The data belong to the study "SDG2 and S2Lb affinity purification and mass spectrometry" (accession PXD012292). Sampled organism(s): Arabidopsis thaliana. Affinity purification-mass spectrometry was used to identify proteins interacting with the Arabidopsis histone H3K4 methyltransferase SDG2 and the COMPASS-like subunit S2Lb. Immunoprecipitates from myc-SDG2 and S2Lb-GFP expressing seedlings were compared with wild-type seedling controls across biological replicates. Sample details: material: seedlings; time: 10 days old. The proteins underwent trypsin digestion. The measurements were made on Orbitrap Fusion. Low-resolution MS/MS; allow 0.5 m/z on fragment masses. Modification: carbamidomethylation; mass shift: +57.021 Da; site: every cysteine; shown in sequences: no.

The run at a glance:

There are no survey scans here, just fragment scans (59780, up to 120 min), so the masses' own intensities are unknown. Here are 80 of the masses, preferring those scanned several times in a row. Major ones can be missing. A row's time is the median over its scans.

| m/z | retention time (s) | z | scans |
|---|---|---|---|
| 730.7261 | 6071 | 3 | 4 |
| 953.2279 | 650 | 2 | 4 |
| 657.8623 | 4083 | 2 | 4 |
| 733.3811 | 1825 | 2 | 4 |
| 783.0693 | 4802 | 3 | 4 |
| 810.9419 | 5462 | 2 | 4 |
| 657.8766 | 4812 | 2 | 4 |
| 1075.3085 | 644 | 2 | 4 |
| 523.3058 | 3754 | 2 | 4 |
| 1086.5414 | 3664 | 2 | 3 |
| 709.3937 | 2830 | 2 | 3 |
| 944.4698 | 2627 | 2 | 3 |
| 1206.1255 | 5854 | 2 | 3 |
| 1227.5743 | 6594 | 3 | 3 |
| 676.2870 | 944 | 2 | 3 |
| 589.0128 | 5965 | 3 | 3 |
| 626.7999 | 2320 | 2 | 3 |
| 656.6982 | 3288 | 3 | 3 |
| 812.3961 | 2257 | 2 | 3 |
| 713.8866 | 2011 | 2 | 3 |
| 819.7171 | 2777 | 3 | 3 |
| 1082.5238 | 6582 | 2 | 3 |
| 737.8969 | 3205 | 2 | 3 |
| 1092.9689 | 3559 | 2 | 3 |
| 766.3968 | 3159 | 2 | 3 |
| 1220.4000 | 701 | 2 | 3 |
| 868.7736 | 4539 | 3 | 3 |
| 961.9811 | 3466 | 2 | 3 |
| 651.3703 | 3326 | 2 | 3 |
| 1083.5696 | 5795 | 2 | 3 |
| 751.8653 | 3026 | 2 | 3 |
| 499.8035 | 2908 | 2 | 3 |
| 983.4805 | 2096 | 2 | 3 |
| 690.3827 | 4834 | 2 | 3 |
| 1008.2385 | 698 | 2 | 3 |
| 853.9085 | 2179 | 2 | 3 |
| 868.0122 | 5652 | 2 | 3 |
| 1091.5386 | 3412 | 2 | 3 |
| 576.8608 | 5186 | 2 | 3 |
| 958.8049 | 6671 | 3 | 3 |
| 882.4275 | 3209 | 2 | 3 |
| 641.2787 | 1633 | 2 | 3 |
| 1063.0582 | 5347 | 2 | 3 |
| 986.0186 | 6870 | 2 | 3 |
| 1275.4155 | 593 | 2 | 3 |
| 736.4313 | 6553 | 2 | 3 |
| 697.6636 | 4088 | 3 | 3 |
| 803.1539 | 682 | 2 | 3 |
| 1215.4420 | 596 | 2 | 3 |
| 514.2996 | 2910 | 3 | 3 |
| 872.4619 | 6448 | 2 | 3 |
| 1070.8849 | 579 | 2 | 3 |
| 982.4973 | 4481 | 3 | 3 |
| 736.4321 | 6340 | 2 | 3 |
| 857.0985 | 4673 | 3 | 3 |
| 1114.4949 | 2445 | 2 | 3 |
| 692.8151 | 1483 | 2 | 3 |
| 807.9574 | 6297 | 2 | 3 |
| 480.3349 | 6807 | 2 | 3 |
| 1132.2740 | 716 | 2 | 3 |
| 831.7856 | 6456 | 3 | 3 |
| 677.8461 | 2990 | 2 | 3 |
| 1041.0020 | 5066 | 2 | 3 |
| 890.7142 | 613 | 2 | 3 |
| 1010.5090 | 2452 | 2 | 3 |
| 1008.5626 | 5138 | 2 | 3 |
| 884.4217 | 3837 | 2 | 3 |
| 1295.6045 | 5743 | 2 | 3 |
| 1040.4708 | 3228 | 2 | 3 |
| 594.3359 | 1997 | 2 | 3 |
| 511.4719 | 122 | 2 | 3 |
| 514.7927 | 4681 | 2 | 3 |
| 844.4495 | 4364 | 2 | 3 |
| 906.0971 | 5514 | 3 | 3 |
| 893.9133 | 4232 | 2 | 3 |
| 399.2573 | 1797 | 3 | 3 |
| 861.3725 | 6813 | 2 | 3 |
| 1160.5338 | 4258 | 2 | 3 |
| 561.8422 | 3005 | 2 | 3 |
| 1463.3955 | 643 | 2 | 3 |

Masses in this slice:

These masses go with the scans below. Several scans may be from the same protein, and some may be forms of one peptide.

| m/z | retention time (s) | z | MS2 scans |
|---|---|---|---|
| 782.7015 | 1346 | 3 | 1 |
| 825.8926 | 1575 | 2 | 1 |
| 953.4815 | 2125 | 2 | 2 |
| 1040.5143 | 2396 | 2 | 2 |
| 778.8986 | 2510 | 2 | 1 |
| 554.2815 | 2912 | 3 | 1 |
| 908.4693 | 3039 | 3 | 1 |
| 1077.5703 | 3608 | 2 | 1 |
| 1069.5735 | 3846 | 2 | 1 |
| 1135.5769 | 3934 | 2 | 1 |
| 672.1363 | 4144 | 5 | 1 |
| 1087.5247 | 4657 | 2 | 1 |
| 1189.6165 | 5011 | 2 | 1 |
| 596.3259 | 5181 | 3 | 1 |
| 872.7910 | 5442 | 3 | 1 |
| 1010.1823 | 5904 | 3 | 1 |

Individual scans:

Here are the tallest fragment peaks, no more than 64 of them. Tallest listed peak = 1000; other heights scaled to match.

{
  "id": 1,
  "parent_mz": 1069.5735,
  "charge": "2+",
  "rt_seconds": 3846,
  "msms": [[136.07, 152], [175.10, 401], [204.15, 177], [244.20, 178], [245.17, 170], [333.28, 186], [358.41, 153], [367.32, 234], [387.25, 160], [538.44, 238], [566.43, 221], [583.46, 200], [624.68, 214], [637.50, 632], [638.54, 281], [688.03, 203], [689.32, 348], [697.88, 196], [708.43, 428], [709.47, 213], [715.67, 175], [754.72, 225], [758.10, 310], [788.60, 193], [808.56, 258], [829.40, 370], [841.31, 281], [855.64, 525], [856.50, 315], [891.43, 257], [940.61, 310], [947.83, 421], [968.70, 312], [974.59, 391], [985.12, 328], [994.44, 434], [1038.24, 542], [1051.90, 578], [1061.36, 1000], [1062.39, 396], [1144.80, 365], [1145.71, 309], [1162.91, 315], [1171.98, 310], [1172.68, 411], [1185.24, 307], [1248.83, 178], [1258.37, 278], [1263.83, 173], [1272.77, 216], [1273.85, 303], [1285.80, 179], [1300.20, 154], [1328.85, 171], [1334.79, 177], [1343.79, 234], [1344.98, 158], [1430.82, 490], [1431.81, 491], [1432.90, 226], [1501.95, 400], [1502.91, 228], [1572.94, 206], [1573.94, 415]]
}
Sequences that fit:
  LMLAHAASAQGISVVEQVTGR | 99%
Source protein: Dihydrolipoyl dehydrogenase 2, chloroplastic (LPD2, F4JLP5)
What each peak is: 175.10 -> y1, 333.28 -> y3, 358.41 -> b3, 538.44 -> a5, 566.43 -> b5, 637.50 -> b6, 638.54 -> b6 M+1, 689.32 -> y6, 708.43 -> b7, 709.47 -> b7 M+1, 788.60 -> y7, 855.64 -> y17 2+, 891.43 -> y18 2+, 947.83 -> y19 2+, 974.59 -> y9, 994.44 -> b10, 1144.80 -> y11, 1145.71 -> y11 M+1, 1272.77 -> y12, 1343.79 -> y13, 1344.98 -> y13 M+1, 1430.82 -> y14, 1431.81 -> b15-H2O, 1501.95 -> y15, 1502.91 -> y15 M+1, 1572.94 -> y16

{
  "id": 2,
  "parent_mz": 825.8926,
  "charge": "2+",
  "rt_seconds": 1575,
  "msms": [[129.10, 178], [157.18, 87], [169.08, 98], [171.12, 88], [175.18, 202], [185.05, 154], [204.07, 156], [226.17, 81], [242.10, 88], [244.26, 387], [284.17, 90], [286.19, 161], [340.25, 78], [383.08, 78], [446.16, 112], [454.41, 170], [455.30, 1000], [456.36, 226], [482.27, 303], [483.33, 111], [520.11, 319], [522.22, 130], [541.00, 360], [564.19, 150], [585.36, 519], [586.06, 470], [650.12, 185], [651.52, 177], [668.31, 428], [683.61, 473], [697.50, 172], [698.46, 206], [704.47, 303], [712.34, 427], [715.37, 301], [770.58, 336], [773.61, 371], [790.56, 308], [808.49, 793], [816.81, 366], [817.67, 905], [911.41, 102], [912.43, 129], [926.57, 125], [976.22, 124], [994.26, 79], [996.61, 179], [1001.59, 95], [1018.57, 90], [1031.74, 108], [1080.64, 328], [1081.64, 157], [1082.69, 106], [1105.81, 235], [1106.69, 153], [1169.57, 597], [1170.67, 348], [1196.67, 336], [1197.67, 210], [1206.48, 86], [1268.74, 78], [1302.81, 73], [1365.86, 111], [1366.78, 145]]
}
Sequences that fit:
  SPTPVPM[Oxidation]GNPSDPNPK | 99%
Source protein: GYF domain-containing protein (At1g27430, F4HSW8)
What each peak is: 129.10 -> y1-H2O, 157.18 -> a2, 185.05 -> b2, 226.17 -> y2-H2O, 244.26 -> y2, 286.19 -> b3, 340.25 -> y3-H2O, 383.08 -> b4, 454.41 -> y9-H2O 2+ or a5, 455.30 -> y4, 456.36 -> y4 M+1, 482.27 -> b5, 483.33 -> b5 M+1, 585.36 -> y11 2+, 683.61 -> y13 2+, 698.46 -> a7, 816.81 -> p-H2O 2+, 1169.57 -> y11, 1170.67 -> y11 M+1, 1196.67 -> b12, 1197.67 -> b12 M+1, 1268.74 -> y12

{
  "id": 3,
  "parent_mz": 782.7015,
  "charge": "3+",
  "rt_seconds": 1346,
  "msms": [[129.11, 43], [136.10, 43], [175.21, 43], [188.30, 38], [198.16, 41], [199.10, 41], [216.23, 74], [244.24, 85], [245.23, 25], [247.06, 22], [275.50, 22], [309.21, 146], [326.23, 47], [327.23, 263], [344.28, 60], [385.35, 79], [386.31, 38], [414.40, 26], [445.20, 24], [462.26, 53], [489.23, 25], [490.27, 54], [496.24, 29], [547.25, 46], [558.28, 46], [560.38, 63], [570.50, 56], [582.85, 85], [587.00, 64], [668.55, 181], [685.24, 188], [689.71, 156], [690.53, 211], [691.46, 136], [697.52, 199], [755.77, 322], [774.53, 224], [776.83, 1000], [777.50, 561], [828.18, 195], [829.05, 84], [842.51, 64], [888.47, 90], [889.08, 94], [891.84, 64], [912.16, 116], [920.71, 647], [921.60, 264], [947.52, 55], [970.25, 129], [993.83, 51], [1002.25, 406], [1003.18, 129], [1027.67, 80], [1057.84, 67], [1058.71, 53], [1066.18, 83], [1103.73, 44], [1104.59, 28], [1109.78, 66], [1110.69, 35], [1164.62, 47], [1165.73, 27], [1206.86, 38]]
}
Sequences that fit:
  QSQYGQM[Oxidation]QSQHGQLQSEPIR | 99%
Source protein: GYF domain-containing protein (At1g27430, F4HSW8)
What each peak is: 136.10 -> Imm-Y, 175.21 -> y1, 198.16 -> b2-H2O, 216.23 -> b2, 326.23 -> b3-H2O, 327.23 -> b3-NH3, 344.28 -> b3, 385.35 -> y3, 489.23 -> b4-H2O, 490.27 -> b4-NH3, 496.24 -> y4-H2O, 547.25 -> b5-NH3, 582.85 -> y10 2+ or b10-H2O 2+, 668.55 -> y17 3+, 690.53 -> y12 2+, 776.83 -> p-H2O 3+, 828.18 -> y14 2+, 842.51 -> y7, 891.84 -> y15 2+, 920.71 -> y16 2+, 970.25 -> y8, 1002.25 -> y17 2+, 1027.67 -> y9, 1066.18 -> y18 2+, 1109.78 -> y19 2+, 1164.62 -> y10, 1165.73 -> y10 M+1

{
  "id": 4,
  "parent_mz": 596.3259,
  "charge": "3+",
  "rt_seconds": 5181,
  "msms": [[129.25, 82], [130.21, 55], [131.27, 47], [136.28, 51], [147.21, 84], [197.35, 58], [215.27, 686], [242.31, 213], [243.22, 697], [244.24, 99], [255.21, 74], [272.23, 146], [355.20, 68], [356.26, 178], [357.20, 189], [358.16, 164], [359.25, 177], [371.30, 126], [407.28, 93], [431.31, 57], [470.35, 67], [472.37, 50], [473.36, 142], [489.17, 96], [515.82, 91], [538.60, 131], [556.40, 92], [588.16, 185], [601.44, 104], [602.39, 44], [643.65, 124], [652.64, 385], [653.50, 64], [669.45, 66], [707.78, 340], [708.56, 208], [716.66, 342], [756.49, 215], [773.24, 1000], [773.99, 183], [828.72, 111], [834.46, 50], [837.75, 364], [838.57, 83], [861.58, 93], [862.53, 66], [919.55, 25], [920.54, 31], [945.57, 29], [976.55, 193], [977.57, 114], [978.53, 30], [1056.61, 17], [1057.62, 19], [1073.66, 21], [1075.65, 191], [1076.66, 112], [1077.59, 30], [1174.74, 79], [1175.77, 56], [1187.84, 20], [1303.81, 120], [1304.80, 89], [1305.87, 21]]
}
Sequences that fit:
  LELQEVVDFLKNPDK | 99%
Source protein: ATP-dependent zinc metalloprotease FTSH 5, chloroplastic (FTSH5, Q9FH02) (or a close relative)
What each peak is: 129.25 -> y1-H2O, 147.21 -> y1, 215.27 -> a2, 243.22 -> b2, 356.26 -> b3, 359.25 -> y3, 431.31 -> y7 2+, 473.36 -> y4, 489.17 -> y8 2+, 515.82 -> y13 3+, 538.60 -> y9 2+, 588.16 -> y10 2+, 601.44 -> y5, 602.39 -> y5 M+1, 643.65 -> y11-H2O 2+, 652.64 -> y11 2+, 716.66 -> y12 2+, 773.24 -> y13 2+, 828.72 -> y14-H2O 2+, 837.75 -> y14 2+, 861.58 -> y7, 862.53 -> y7 M+1, 976.55 -> y8, 977.57 -> y8 M+1, 1056.61 -> b9-NH3, 1057.62 -> y9-H2O, 1073.66 -> b9, 1075.65 -> y9, 1076.66 -> y9 M+1, 1174.74 -> y10, 1175.77 -> y10 M+1, 1303.81 -> y11, 1304.80 -> y11 M+1

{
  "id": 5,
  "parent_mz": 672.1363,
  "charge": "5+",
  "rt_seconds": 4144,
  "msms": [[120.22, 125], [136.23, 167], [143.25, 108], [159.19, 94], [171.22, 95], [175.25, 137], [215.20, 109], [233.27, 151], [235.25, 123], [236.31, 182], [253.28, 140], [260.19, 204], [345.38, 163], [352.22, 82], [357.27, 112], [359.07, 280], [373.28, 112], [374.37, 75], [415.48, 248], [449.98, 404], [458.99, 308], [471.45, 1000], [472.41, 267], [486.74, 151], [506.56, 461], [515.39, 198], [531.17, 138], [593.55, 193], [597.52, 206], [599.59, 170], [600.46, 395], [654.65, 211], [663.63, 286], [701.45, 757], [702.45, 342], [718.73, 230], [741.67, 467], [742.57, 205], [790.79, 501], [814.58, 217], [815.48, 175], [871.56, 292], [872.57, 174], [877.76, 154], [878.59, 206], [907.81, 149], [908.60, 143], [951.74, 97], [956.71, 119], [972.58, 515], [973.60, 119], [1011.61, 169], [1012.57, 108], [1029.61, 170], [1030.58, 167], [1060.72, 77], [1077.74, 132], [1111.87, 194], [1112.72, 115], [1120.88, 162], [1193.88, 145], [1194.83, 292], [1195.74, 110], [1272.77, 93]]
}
Sequences that fit:
  DHVLNHLSIPAACFTHPEISM[Oxidation]VGLTEPQAR | 99%
Source protein: Dihydrolipoyl dehydrogenase 2, chloroplastic (LPD2, F4JLP5)
What each peak is: 120.22 -> Imm-F, 175.25 -> y1, 233.27 -> b4 2+, 235.25 -> b2-H2O, 236.31 -> y4 2+, 253.28 -> b2, 352.22 -> b3, 357.27 -> y3-NH3, 359.07 -> b6 2+, 374.37 -> y3, 415.48 -> b7 2+, 458.99 -> b8 2+, 471.45 -> y4, 472.41 -> y4 M+1, 515.39 -> b9 2+, 599.59 -> b11 2+, 600.46 -> y5, 701.45 -> y6, 702.45 -> y6 M+1, 718.73 -> b19 3+, 814.58 -> y7, 871.56 -> y8, 872.57 -> y8 M+1, 907.81 -> b16 2+, 1011.61 -> b9-H2O or b18-H2O 2+, 1029.61 -> b9, 1111.87 -> b20-H2O 2+, 1120.88 -> b20 2+

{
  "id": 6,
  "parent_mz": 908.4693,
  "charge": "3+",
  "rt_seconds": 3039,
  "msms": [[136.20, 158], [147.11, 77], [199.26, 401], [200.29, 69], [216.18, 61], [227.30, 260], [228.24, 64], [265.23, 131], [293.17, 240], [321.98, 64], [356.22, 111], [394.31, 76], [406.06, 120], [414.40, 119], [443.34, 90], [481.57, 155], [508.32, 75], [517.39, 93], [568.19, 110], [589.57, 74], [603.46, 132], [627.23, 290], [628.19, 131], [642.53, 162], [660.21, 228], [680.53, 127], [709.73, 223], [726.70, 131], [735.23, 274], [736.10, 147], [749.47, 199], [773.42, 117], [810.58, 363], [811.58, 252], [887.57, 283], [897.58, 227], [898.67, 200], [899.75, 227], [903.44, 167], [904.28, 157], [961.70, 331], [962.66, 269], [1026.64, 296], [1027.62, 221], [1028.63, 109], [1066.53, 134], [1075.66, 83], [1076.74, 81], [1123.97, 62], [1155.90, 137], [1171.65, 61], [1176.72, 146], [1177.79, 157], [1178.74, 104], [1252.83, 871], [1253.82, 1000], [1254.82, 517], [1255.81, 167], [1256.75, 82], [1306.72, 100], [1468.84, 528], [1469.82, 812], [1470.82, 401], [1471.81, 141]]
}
Sequences that fit:
  RLVAYHEAGHALVGALM[Oxidation]PEYDPVAK | 90%
Source protein: ATP-dependent zinc metalloprotease FTSH 5, chloroplastic (FTSH5, Q9FH02) (or a close relative)
What each peak is: 136.20 -> Imm-Y, 147.11 -> y1, 265.23 -> y5 2+, 414.40 -> y4, 568.19 -> b10 2+, 603.46 -> b5 or b11 2+, 660.21 -> b12 2+, 709.73 -> b13 2+, 773.42 -> b15 2+, 903.44 -> b17 2+, 1155.90 -> b21 2+, 1253.82 -> b23 2+, 1306.72 -> y12

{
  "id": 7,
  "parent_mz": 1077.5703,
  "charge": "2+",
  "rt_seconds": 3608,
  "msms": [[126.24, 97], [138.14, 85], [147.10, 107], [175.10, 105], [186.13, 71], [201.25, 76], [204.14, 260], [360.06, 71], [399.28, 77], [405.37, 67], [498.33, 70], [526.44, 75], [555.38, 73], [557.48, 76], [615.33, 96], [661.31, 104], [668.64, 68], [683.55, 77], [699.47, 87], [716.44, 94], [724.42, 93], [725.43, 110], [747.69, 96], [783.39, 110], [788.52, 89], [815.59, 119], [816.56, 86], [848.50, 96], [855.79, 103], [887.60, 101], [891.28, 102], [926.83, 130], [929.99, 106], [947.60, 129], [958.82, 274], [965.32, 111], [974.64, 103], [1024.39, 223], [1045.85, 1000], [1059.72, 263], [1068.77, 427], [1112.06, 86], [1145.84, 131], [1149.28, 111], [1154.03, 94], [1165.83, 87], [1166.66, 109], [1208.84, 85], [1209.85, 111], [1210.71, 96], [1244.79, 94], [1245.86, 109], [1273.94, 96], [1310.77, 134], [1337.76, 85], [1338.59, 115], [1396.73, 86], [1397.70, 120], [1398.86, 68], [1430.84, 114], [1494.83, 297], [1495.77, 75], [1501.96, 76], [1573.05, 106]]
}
Relative to scan 1, this peptide measures about 15.99 Da heavier. Recurring here: that scan's y7, y9, y14, y15, y16, y17 2+, y18 2+ and y19 2+. Shifted by that mass: scan 1's b7 to 724.42.
Sequences that fit:
  LM[Oxidation]LAHAASAQGISVVEQVTGR | 90%
Source protein: Dihydrolipoyl dehydrogenase 2, chloroplastic (LPD2, F4JLP5)
What each peak is: 175.10 -> y1, 724.42 -> b7, 783.39 -> a8, 788.52 -> y7, 855.79 -> y17 2+, 887.60 -> y8, 891.28 -> y18 2+, 947.60 -> y19 2+, 974.64 -> y9, 1068.77 -> p-H2O 2+, 1430.84 -> y14, 1501.96 -> y15, 1573.05 -> y16

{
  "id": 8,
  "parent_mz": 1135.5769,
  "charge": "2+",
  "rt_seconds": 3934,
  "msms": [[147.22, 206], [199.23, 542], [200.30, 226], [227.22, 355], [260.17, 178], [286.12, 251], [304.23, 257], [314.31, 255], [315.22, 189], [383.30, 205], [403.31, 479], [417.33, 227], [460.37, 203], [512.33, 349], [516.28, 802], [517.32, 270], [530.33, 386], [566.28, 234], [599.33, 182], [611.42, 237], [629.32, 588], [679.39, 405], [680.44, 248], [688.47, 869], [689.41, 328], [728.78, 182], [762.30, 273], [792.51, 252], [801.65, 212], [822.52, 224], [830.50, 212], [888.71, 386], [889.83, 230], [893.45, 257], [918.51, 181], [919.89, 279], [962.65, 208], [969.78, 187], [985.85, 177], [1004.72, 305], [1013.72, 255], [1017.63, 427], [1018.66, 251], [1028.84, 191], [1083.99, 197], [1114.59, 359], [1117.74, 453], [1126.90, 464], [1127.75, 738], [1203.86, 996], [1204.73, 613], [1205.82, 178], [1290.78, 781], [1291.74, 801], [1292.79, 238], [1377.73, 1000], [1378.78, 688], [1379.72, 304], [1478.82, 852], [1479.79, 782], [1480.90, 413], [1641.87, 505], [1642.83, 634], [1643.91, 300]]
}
Sequences that fit:
  IISSEVYTSSGEESLGGNSLLK | 99%
Source protein: GYF domain-containing protein (At1g27430, F4HSW8)
What each peak is: 147.22 -> y1, 199.23 -> a2, 227.22 -> b2, 260.17 -> y2, 314.31 -> b3, 383.30 -> b4-H2O, 460.37 -> y4, 512.33 -> b5-H2O, 530.33 -> b5, 611.42 -> b6-H2O, 629.32 -> b6, 688.47 -> y7, 689.41 -> y7 M+1, 792.51 -> b7, 801.65 -> y8, 888.71 -> y9, 889.83 -> y9 M+1, 893.45 -> b8, 962.65 -> b9-H2O, 1013.72 -> y20-H2O 2+, 1017.63 -> y10, 1018.66 -> y10 M+1, 1126.90 -> p-H2O 2+, 1203.86 -> y12, 1204.73 -> y12 M+1, 1290.78 -> y13, 1377.73 -> y14, 1378.78 -> y14 M+1, 1478.82 -> y15, 1479.79 -> y15 M+1, 1641.87 -> y16, 1642.83 -> y16 M+1

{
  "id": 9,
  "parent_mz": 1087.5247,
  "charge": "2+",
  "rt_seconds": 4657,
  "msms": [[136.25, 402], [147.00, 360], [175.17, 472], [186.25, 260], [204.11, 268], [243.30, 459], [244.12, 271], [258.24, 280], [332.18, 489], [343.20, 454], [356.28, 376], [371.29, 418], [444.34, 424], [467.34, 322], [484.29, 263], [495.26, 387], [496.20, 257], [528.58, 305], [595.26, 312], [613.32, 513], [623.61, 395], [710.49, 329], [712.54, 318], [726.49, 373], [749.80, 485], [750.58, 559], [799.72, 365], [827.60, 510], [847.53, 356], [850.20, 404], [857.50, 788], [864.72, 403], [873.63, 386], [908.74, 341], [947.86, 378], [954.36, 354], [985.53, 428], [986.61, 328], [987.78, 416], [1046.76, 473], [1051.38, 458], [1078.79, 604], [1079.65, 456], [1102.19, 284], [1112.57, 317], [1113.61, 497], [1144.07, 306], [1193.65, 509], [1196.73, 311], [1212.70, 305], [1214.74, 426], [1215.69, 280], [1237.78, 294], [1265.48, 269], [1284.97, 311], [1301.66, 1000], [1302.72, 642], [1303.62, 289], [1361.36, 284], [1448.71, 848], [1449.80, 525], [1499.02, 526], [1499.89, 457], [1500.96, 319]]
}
Sequences that fit:
  ELLEQLFSTQM[Oxidation]QSQYGQK | 99%
Source protein: GYF domain-containing protein (At1g27430, F4HSW8)
What each peak is: 136.25 -> Imm-Y, 147.00 -> y1, 243.30 -> b2, 258.24 -> y2-NH3, 332.18 -> y3, 356.28 -> b3, 467.34 -> b4-H2O, 495.26 -> y4, 613.32 -> b5, 623.61 -> y5, 710.49 -> y6, 726.49 -> b6, 873.63 -> b7, 985.53 -> y8, 986.61 -> y8 M+1, 1078.79 -> p-H2O 2+, 1113.61 -> y9, 1214.74 -> y10, 1215.69 -> y10 M+1, 1301.66 -> y11, 1302.72 -> y11 M+1, 1448.71 -> y12, 1449.80 -> y12 M+1

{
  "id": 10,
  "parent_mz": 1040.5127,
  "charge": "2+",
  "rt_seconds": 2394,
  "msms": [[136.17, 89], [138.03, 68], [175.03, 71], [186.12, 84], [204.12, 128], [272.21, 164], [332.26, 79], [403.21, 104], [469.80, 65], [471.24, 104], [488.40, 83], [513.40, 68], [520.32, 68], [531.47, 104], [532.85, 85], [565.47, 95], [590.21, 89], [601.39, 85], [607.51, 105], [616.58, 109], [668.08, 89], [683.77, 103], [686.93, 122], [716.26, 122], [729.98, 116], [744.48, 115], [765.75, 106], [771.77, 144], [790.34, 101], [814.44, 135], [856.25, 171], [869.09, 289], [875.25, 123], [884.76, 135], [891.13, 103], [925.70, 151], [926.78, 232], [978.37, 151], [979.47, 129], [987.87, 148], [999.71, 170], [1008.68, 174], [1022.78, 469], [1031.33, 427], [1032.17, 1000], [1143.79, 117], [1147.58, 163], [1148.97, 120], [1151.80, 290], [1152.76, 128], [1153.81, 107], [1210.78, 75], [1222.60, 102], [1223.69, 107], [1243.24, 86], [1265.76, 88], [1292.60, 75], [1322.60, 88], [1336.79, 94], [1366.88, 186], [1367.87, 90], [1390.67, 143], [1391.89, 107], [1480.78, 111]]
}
Sequences that fit:
  NNDSGLLGSHNGGLGAASSVPR | 99%
Source protein: GYF domain-containing protein (At1g27430, F4HSW8)
What each peak is: 175.03 -> y1, 272.21 -> y2, 403.21 -> a4, 471.24 -> b5-NH3, 488.40 -> b5, 601.39 -> b6, 616.58 -> y6, 744.48 -> y8, 869.09 -> y19 2+, 926.78 -> y20 2+, 978.37 -> b10-NH3, 1031.33 -> p-H2O 2+, 1222.60 -> y13, 1223.69 -> b13, 1292.60 -> y14-NH3, 1336.79 -> b14, 1366.88 -> y15, 1367.87 -> y15 M+1

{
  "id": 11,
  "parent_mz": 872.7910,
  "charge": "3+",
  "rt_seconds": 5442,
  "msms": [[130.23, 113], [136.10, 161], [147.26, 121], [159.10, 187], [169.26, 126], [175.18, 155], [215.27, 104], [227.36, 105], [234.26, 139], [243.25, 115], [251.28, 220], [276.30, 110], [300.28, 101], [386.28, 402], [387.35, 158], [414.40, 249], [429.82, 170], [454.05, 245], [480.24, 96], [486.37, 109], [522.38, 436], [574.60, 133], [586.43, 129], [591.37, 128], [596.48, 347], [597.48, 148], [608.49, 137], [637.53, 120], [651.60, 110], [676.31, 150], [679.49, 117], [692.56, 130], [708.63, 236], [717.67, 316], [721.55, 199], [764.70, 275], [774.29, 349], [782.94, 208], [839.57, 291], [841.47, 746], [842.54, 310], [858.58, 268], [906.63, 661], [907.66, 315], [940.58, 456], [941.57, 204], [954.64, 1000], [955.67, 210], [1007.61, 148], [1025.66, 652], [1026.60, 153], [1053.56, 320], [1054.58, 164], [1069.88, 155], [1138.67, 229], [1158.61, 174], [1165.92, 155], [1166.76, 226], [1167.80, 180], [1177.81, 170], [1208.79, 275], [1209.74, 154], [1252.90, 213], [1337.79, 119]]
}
Sequences that fit:
  LHPFGVLWSELEGGSTPVNPLPNR | 99%
Source protein: GYF domain-containing protein (At1g27430, F4HSW8)
What each peak is: 159.10 -> Imm-W, 175.18 -> y1, 251.28 -> b2, 386.28 -> y3, 454.05 -> y8 2+, 596.48 -> y5, 597.48 -> y5 M+1, 651.60 -> b6, 692.56 -> y6-H2O, 764.70 -> b7, 906.63 -> y8, 907.66 -> y8 M+1, 1007.61 -> y9, 1166.76 -> b10, 1167.80 -> b10 M+1, 1208.79 -> y12, 1209.74 -> y12 M+1, 1337.79 -> y13

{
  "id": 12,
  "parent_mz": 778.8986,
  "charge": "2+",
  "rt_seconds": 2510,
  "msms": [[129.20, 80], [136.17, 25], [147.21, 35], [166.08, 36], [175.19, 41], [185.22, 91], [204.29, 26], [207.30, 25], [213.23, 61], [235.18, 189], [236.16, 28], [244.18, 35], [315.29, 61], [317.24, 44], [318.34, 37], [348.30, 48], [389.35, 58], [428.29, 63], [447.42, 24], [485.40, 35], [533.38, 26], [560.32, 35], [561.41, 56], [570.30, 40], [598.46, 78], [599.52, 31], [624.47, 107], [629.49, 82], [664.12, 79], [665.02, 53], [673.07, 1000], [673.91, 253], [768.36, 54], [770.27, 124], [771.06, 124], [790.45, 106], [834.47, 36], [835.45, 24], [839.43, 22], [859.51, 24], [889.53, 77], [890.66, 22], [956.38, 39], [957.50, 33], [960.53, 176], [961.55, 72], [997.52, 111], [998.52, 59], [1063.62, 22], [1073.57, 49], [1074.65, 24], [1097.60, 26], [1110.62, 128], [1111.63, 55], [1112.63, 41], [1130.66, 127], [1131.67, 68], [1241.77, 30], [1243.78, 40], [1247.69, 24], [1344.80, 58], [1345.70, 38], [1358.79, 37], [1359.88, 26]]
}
Sequences that fit:
  LVPHLYCIGDANGK | 99%
Source protein: Dihydrolipoyl dehydrogenase 2, chloroplastic (LPD2, F4JLP5)
What each peak is: 129.20 -> y1-H2O, 136.17 -> Imm-Y, 147.21 -> y1, 185.22 -> a2, 204.29 -> y2, 213.23 -> b2, 389.35 -> y4, 447.42 -> b4, 560.32 -> b5, 561.41 -> y6, 624.47 -> y11 2+, 673.07 -> y12 2+, 770.27 -> p-H2O 2+, 834.47 -> y8, 835.45 -> y8 M+1, 997.52 -> y9, 998.52 -> y9 M+1, 1110.62 -> y10, 1111.63 -> y10 M+1, 1247.69 -> y11, 1344.80 -> y12, 1345.70 -> y12 M+1

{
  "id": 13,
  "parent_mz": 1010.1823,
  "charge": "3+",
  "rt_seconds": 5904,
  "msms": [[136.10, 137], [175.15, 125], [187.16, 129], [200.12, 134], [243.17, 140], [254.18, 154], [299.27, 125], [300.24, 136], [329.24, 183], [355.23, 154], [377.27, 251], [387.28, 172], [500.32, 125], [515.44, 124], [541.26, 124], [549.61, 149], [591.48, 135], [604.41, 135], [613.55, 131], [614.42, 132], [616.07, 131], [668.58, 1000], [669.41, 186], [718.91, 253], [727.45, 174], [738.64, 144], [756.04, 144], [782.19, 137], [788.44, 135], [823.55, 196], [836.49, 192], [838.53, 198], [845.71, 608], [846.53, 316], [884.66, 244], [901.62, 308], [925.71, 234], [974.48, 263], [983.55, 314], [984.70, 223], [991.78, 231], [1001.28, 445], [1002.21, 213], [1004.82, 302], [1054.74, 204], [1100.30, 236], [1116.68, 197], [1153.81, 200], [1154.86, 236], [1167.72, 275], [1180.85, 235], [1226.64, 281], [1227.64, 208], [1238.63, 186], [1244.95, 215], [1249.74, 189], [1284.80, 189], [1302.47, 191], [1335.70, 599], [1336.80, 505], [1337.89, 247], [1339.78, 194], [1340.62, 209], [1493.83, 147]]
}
Sequences that fit:
  QAVLDSLIQEELPVGTPGQQSSFNISDR | 99%
Source protein: GYF domain-containing protein (At1g27430, F4HSW8)
What each peak is: 175.15 -> y1, 200.12 -> b2, 299.27 -> b3, 377.27 -> y3, 591.48 -> y10 2+, 604.41 -> y5, 614.42 -> b6, 668.58 -> y12 2+, 718.91 -> y13 2+ or b13 2+, 727.45 -> b7, 738.64 -> y14-H2O 2+, 823.55 -> b8-NH3, 838.53 -> y7, 845.71 -> y16 2+, 901.62 -> y17 2+, 925.71 -> y8, 1226.64 -> b11, 1227.64 -> b11 M+1, 1238.63 -> y11, 1335.70 -> y12, 1336.80 -> y12 M+1, 1339.78 -> b12, 1493.83 -> y14

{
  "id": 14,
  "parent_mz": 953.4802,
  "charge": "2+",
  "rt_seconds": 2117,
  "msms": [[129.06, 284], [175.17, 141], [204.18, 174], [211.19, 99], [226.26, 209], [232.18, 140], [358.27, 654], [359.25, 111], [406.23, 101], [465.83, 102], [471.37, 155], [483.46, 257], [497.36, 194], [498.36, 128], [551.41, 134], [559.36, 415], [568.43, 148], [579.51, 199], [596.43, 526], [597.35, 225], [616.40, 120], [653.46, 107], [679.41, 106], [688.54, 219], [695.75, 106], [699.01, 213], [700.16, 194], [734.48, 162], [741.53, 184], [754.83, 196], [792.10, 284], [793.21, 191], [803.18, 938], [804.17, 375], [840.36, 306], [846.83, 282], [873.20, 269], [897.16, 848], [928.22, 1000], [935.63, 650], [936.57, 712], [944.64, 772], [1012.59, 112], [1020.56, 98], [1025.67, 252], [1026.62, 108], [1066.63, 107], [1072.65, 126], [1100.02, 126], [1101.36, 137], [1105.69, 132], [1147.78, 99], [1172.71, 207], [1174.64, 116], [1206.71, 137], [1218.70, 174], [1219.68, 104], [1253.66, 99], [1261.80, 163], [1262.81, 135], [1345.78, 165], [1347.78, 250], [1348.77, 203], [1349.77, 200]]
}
Sequences that fit:
  IPLGESHFSHLEPTEGR | 99%
Source protein: GYF domain-containing protein (At1g27430, F4HSW8)
What each peak is: 175.17 -> y1, 211.19 -> b2, 232.18 -> y2, 559.36 -> y5, 579.51 -> b6-H2O, 688.54 -> y6, 699.01 -> y12 2+, 734.48 -> b7, 792.10 -> y14 2+, 897.16 -> y16 2+, 944.64 -> p-H2O 2+, 1025.67 -> y9, 1026.62 -> y9 M+1, 1105.69 -> b10, 1172.71 -> y10, 1218.70 -> b11, 1219.68 -> b11 M+1, 1347.78 -> b12, 1348.77 -> b12 M+1

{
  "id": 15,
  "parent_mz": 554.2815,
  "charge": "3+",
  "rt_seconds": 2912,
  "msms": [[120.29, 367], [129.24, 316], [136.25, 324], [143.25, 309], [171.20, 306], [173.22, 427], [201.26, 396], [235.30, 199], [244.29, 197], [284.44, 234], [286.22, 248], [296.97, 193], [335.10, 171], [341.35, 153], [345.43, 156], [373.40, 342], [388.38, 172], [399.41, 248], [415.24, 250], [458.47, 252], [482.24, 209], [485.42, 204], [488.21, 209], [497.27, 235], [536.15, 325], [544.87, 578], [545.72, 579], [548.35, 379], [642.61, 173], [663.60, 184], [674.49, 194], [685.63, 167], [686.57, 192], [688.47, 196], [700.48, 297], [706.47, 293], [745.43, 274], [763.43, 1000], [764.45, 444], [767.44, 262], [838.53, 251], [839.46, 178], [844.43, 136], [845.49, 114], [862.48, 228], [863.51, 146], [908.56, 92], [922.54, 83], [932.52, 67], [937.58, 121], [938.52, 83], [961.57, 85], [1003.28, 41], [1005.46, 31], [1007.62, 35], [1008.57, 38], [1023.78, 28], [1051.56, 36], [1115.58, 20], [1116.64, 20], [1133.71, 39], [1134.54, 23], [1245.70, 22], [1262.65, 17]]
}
Sequences that fit:
  TAIIEGDVVGGTCVNR | 99%
Source protein: Dihydrolipoyl dehydrogenase 2, chloroplastic (LPD2, F4JLP5) (or a close relative)
What each peak is: 173.22 -> b2, 286.22 -> b3, 388.38 -> y3, 399.41 -> b4, 548.35 -> y4, 688.47 -> y13 2+ or y6-H2O, 700.48 -> b7, 706.47 -> y6, 763.43 -> y7, 764.45 -> y7 M+1, 862.48 -> y8, 863.51 -> y8 M+1, 937.58 -> b10-H2O, 938.52 -> b10-H2O M+1, 961.57 -> y9, 1116.64 -> y11-NH3, 1133.71 -> y11, 1134.54 -> y11 M+1, 1262.65 -> y12

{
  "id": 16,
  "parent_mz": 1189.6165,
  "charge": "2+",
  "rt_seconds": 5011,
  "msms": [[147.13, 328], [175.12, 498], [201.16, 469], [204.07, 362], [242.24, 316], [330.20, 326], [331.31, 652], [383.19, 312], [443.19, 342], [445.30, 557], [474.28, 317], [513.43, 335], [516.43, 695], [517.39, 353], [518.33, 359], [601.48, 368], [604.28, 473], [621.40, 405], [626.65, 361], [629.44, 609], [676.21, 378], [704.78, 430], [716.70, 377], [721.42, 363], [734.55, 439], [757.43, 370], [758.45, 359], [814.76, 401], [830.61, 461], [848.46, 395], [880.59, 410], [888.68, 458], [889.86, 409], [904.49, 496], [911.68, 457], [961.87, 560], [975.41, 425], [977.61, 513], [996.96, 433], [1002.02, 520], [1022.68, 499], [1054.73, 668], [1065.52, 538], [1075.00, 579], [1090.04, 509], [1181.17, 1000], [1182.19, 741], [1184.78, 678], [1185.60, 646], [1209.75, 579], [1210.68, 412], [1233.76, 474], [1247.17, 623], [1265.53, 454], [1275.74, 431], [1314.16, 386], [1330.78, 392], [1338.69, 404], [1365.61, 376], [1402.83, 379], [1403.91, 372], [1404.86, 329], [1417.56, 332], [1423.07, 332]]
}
Sequences that fit:
  SLEYQLLQQEQLM[Oxidation]QLANGVR as its M+1 isotope | 98%
Source protein: GYF domain-containing protein (At1g27430, F4HSW8)
What each peak is: 175.12 -> y1, 201.16 -> b2, 330.20 -> b3, 331.31 -> y3, 445.30 -> y4, 516.43 -> y5, 604.28 -> b5-NH3, 621.40 -> b5, 629.44 -> y6, 734.55 -> b6, 757.43 -> y7, 904.49 -> y8, 975.41 -> b8, 1402.83 -> y12, 1403.91 -> y12 M+1

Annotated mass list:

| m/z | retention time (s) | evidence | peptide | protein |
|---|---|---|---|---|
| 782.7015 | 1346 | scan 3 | QSQYGQM[Oxidation]QSQHGQLQSEPIR | GYF domain-containing protein (F4HSW8) |
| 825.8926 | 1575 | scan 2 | SPTPVPM[Oxidation]GNPSDPNPK | GYF domain-containing protein (F4HSW8) |
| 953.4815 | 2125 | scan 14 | IPLGESHFSHLEPTEGR | GYF domain-containing protein (F4HSW8) |
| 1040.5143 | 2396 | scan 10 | NNDSGLLGSHNGGLGAASSVPR | GYF domain-containing protein (F4HSW8) |
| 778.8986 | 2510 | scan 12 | LVPHLYCIGDANGK | LPD2 |
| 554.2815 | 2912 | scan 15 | TAIIEGDVVGGTCVNR | LPD2 (or a close relative) |
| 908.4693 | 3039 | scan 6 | RLVAYHEAGHALVGALM[Oxidation]PEYDPVAK | FTSH5 (or a close relative) |
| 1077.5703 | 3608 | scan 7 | LM[Oxidation]LAHAASAQGISVVEQVTGR | LPD2 |
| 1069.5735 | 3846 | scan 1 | LMLAHAASAQGISVVEQVTGR | LPD2 |
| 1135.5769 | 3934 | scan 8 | IISSEVYTSSGEESLGGNSLLK | GYF domain-containing protein (F4HSW8) |
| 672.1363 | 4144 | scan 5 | DHVLNHLSIPAACFTHPEISM[Oxidation]VGLTEPQAR | LPD2 |
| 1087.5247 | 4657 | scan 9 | ELLEQLFSTQM[Oxidation]QSQYGQK | GYF domain-containing protein (F4HSW8) |
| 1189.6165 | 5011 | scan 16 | SLEYQLLQQEQLM[Oxidation]QLANGVR as its M+1 isotope | GYF domain-containing protein (F4HSW8) |
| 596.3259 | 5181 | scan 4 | LELQEVVDFLKNPDK | FTSH5 (or a close relative) |
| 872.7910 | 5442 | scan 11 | LHPFGVLWSELEGGSTPVNPLPNR | GYF domain-containing protein (F4HSW8) |
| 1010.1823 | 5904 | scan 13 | QAVLDSLIQEELPVGTPGQQSSFNISDR | GYF domain-containing protein (F4HSW8) |

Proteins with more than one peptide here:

- Scans 1, 5, 7, 12 and 15: 4 peptides of Dihydrolipoyl dehydrogenase 2, chloroplastic (LPD2, F4JLP5). These scans cover residues 110-125 and 391-455 of its 567 residues. 1 of the peptides could also come from a close relative.
- Scans 2, 3, 8, 9, 10, 11, 13, 14 and 16: 9 peptides of GYF domain-containing protein (At1g27430, F4HSW8). These scans cover residues 50-65, 334-355, 383-404, 676-699, 913-970, 1101-1117 and 1317-1344 of its 1492 residues.
- Scans 4 and 6: 2 peptides of ATP-dependent zinc metalloprotease FTSH 5, chloroplastic (FTSH5, Q9FH02). These scans cover residues 260-274 and 507-531 of its 704 residues. Each could also come from a close relative.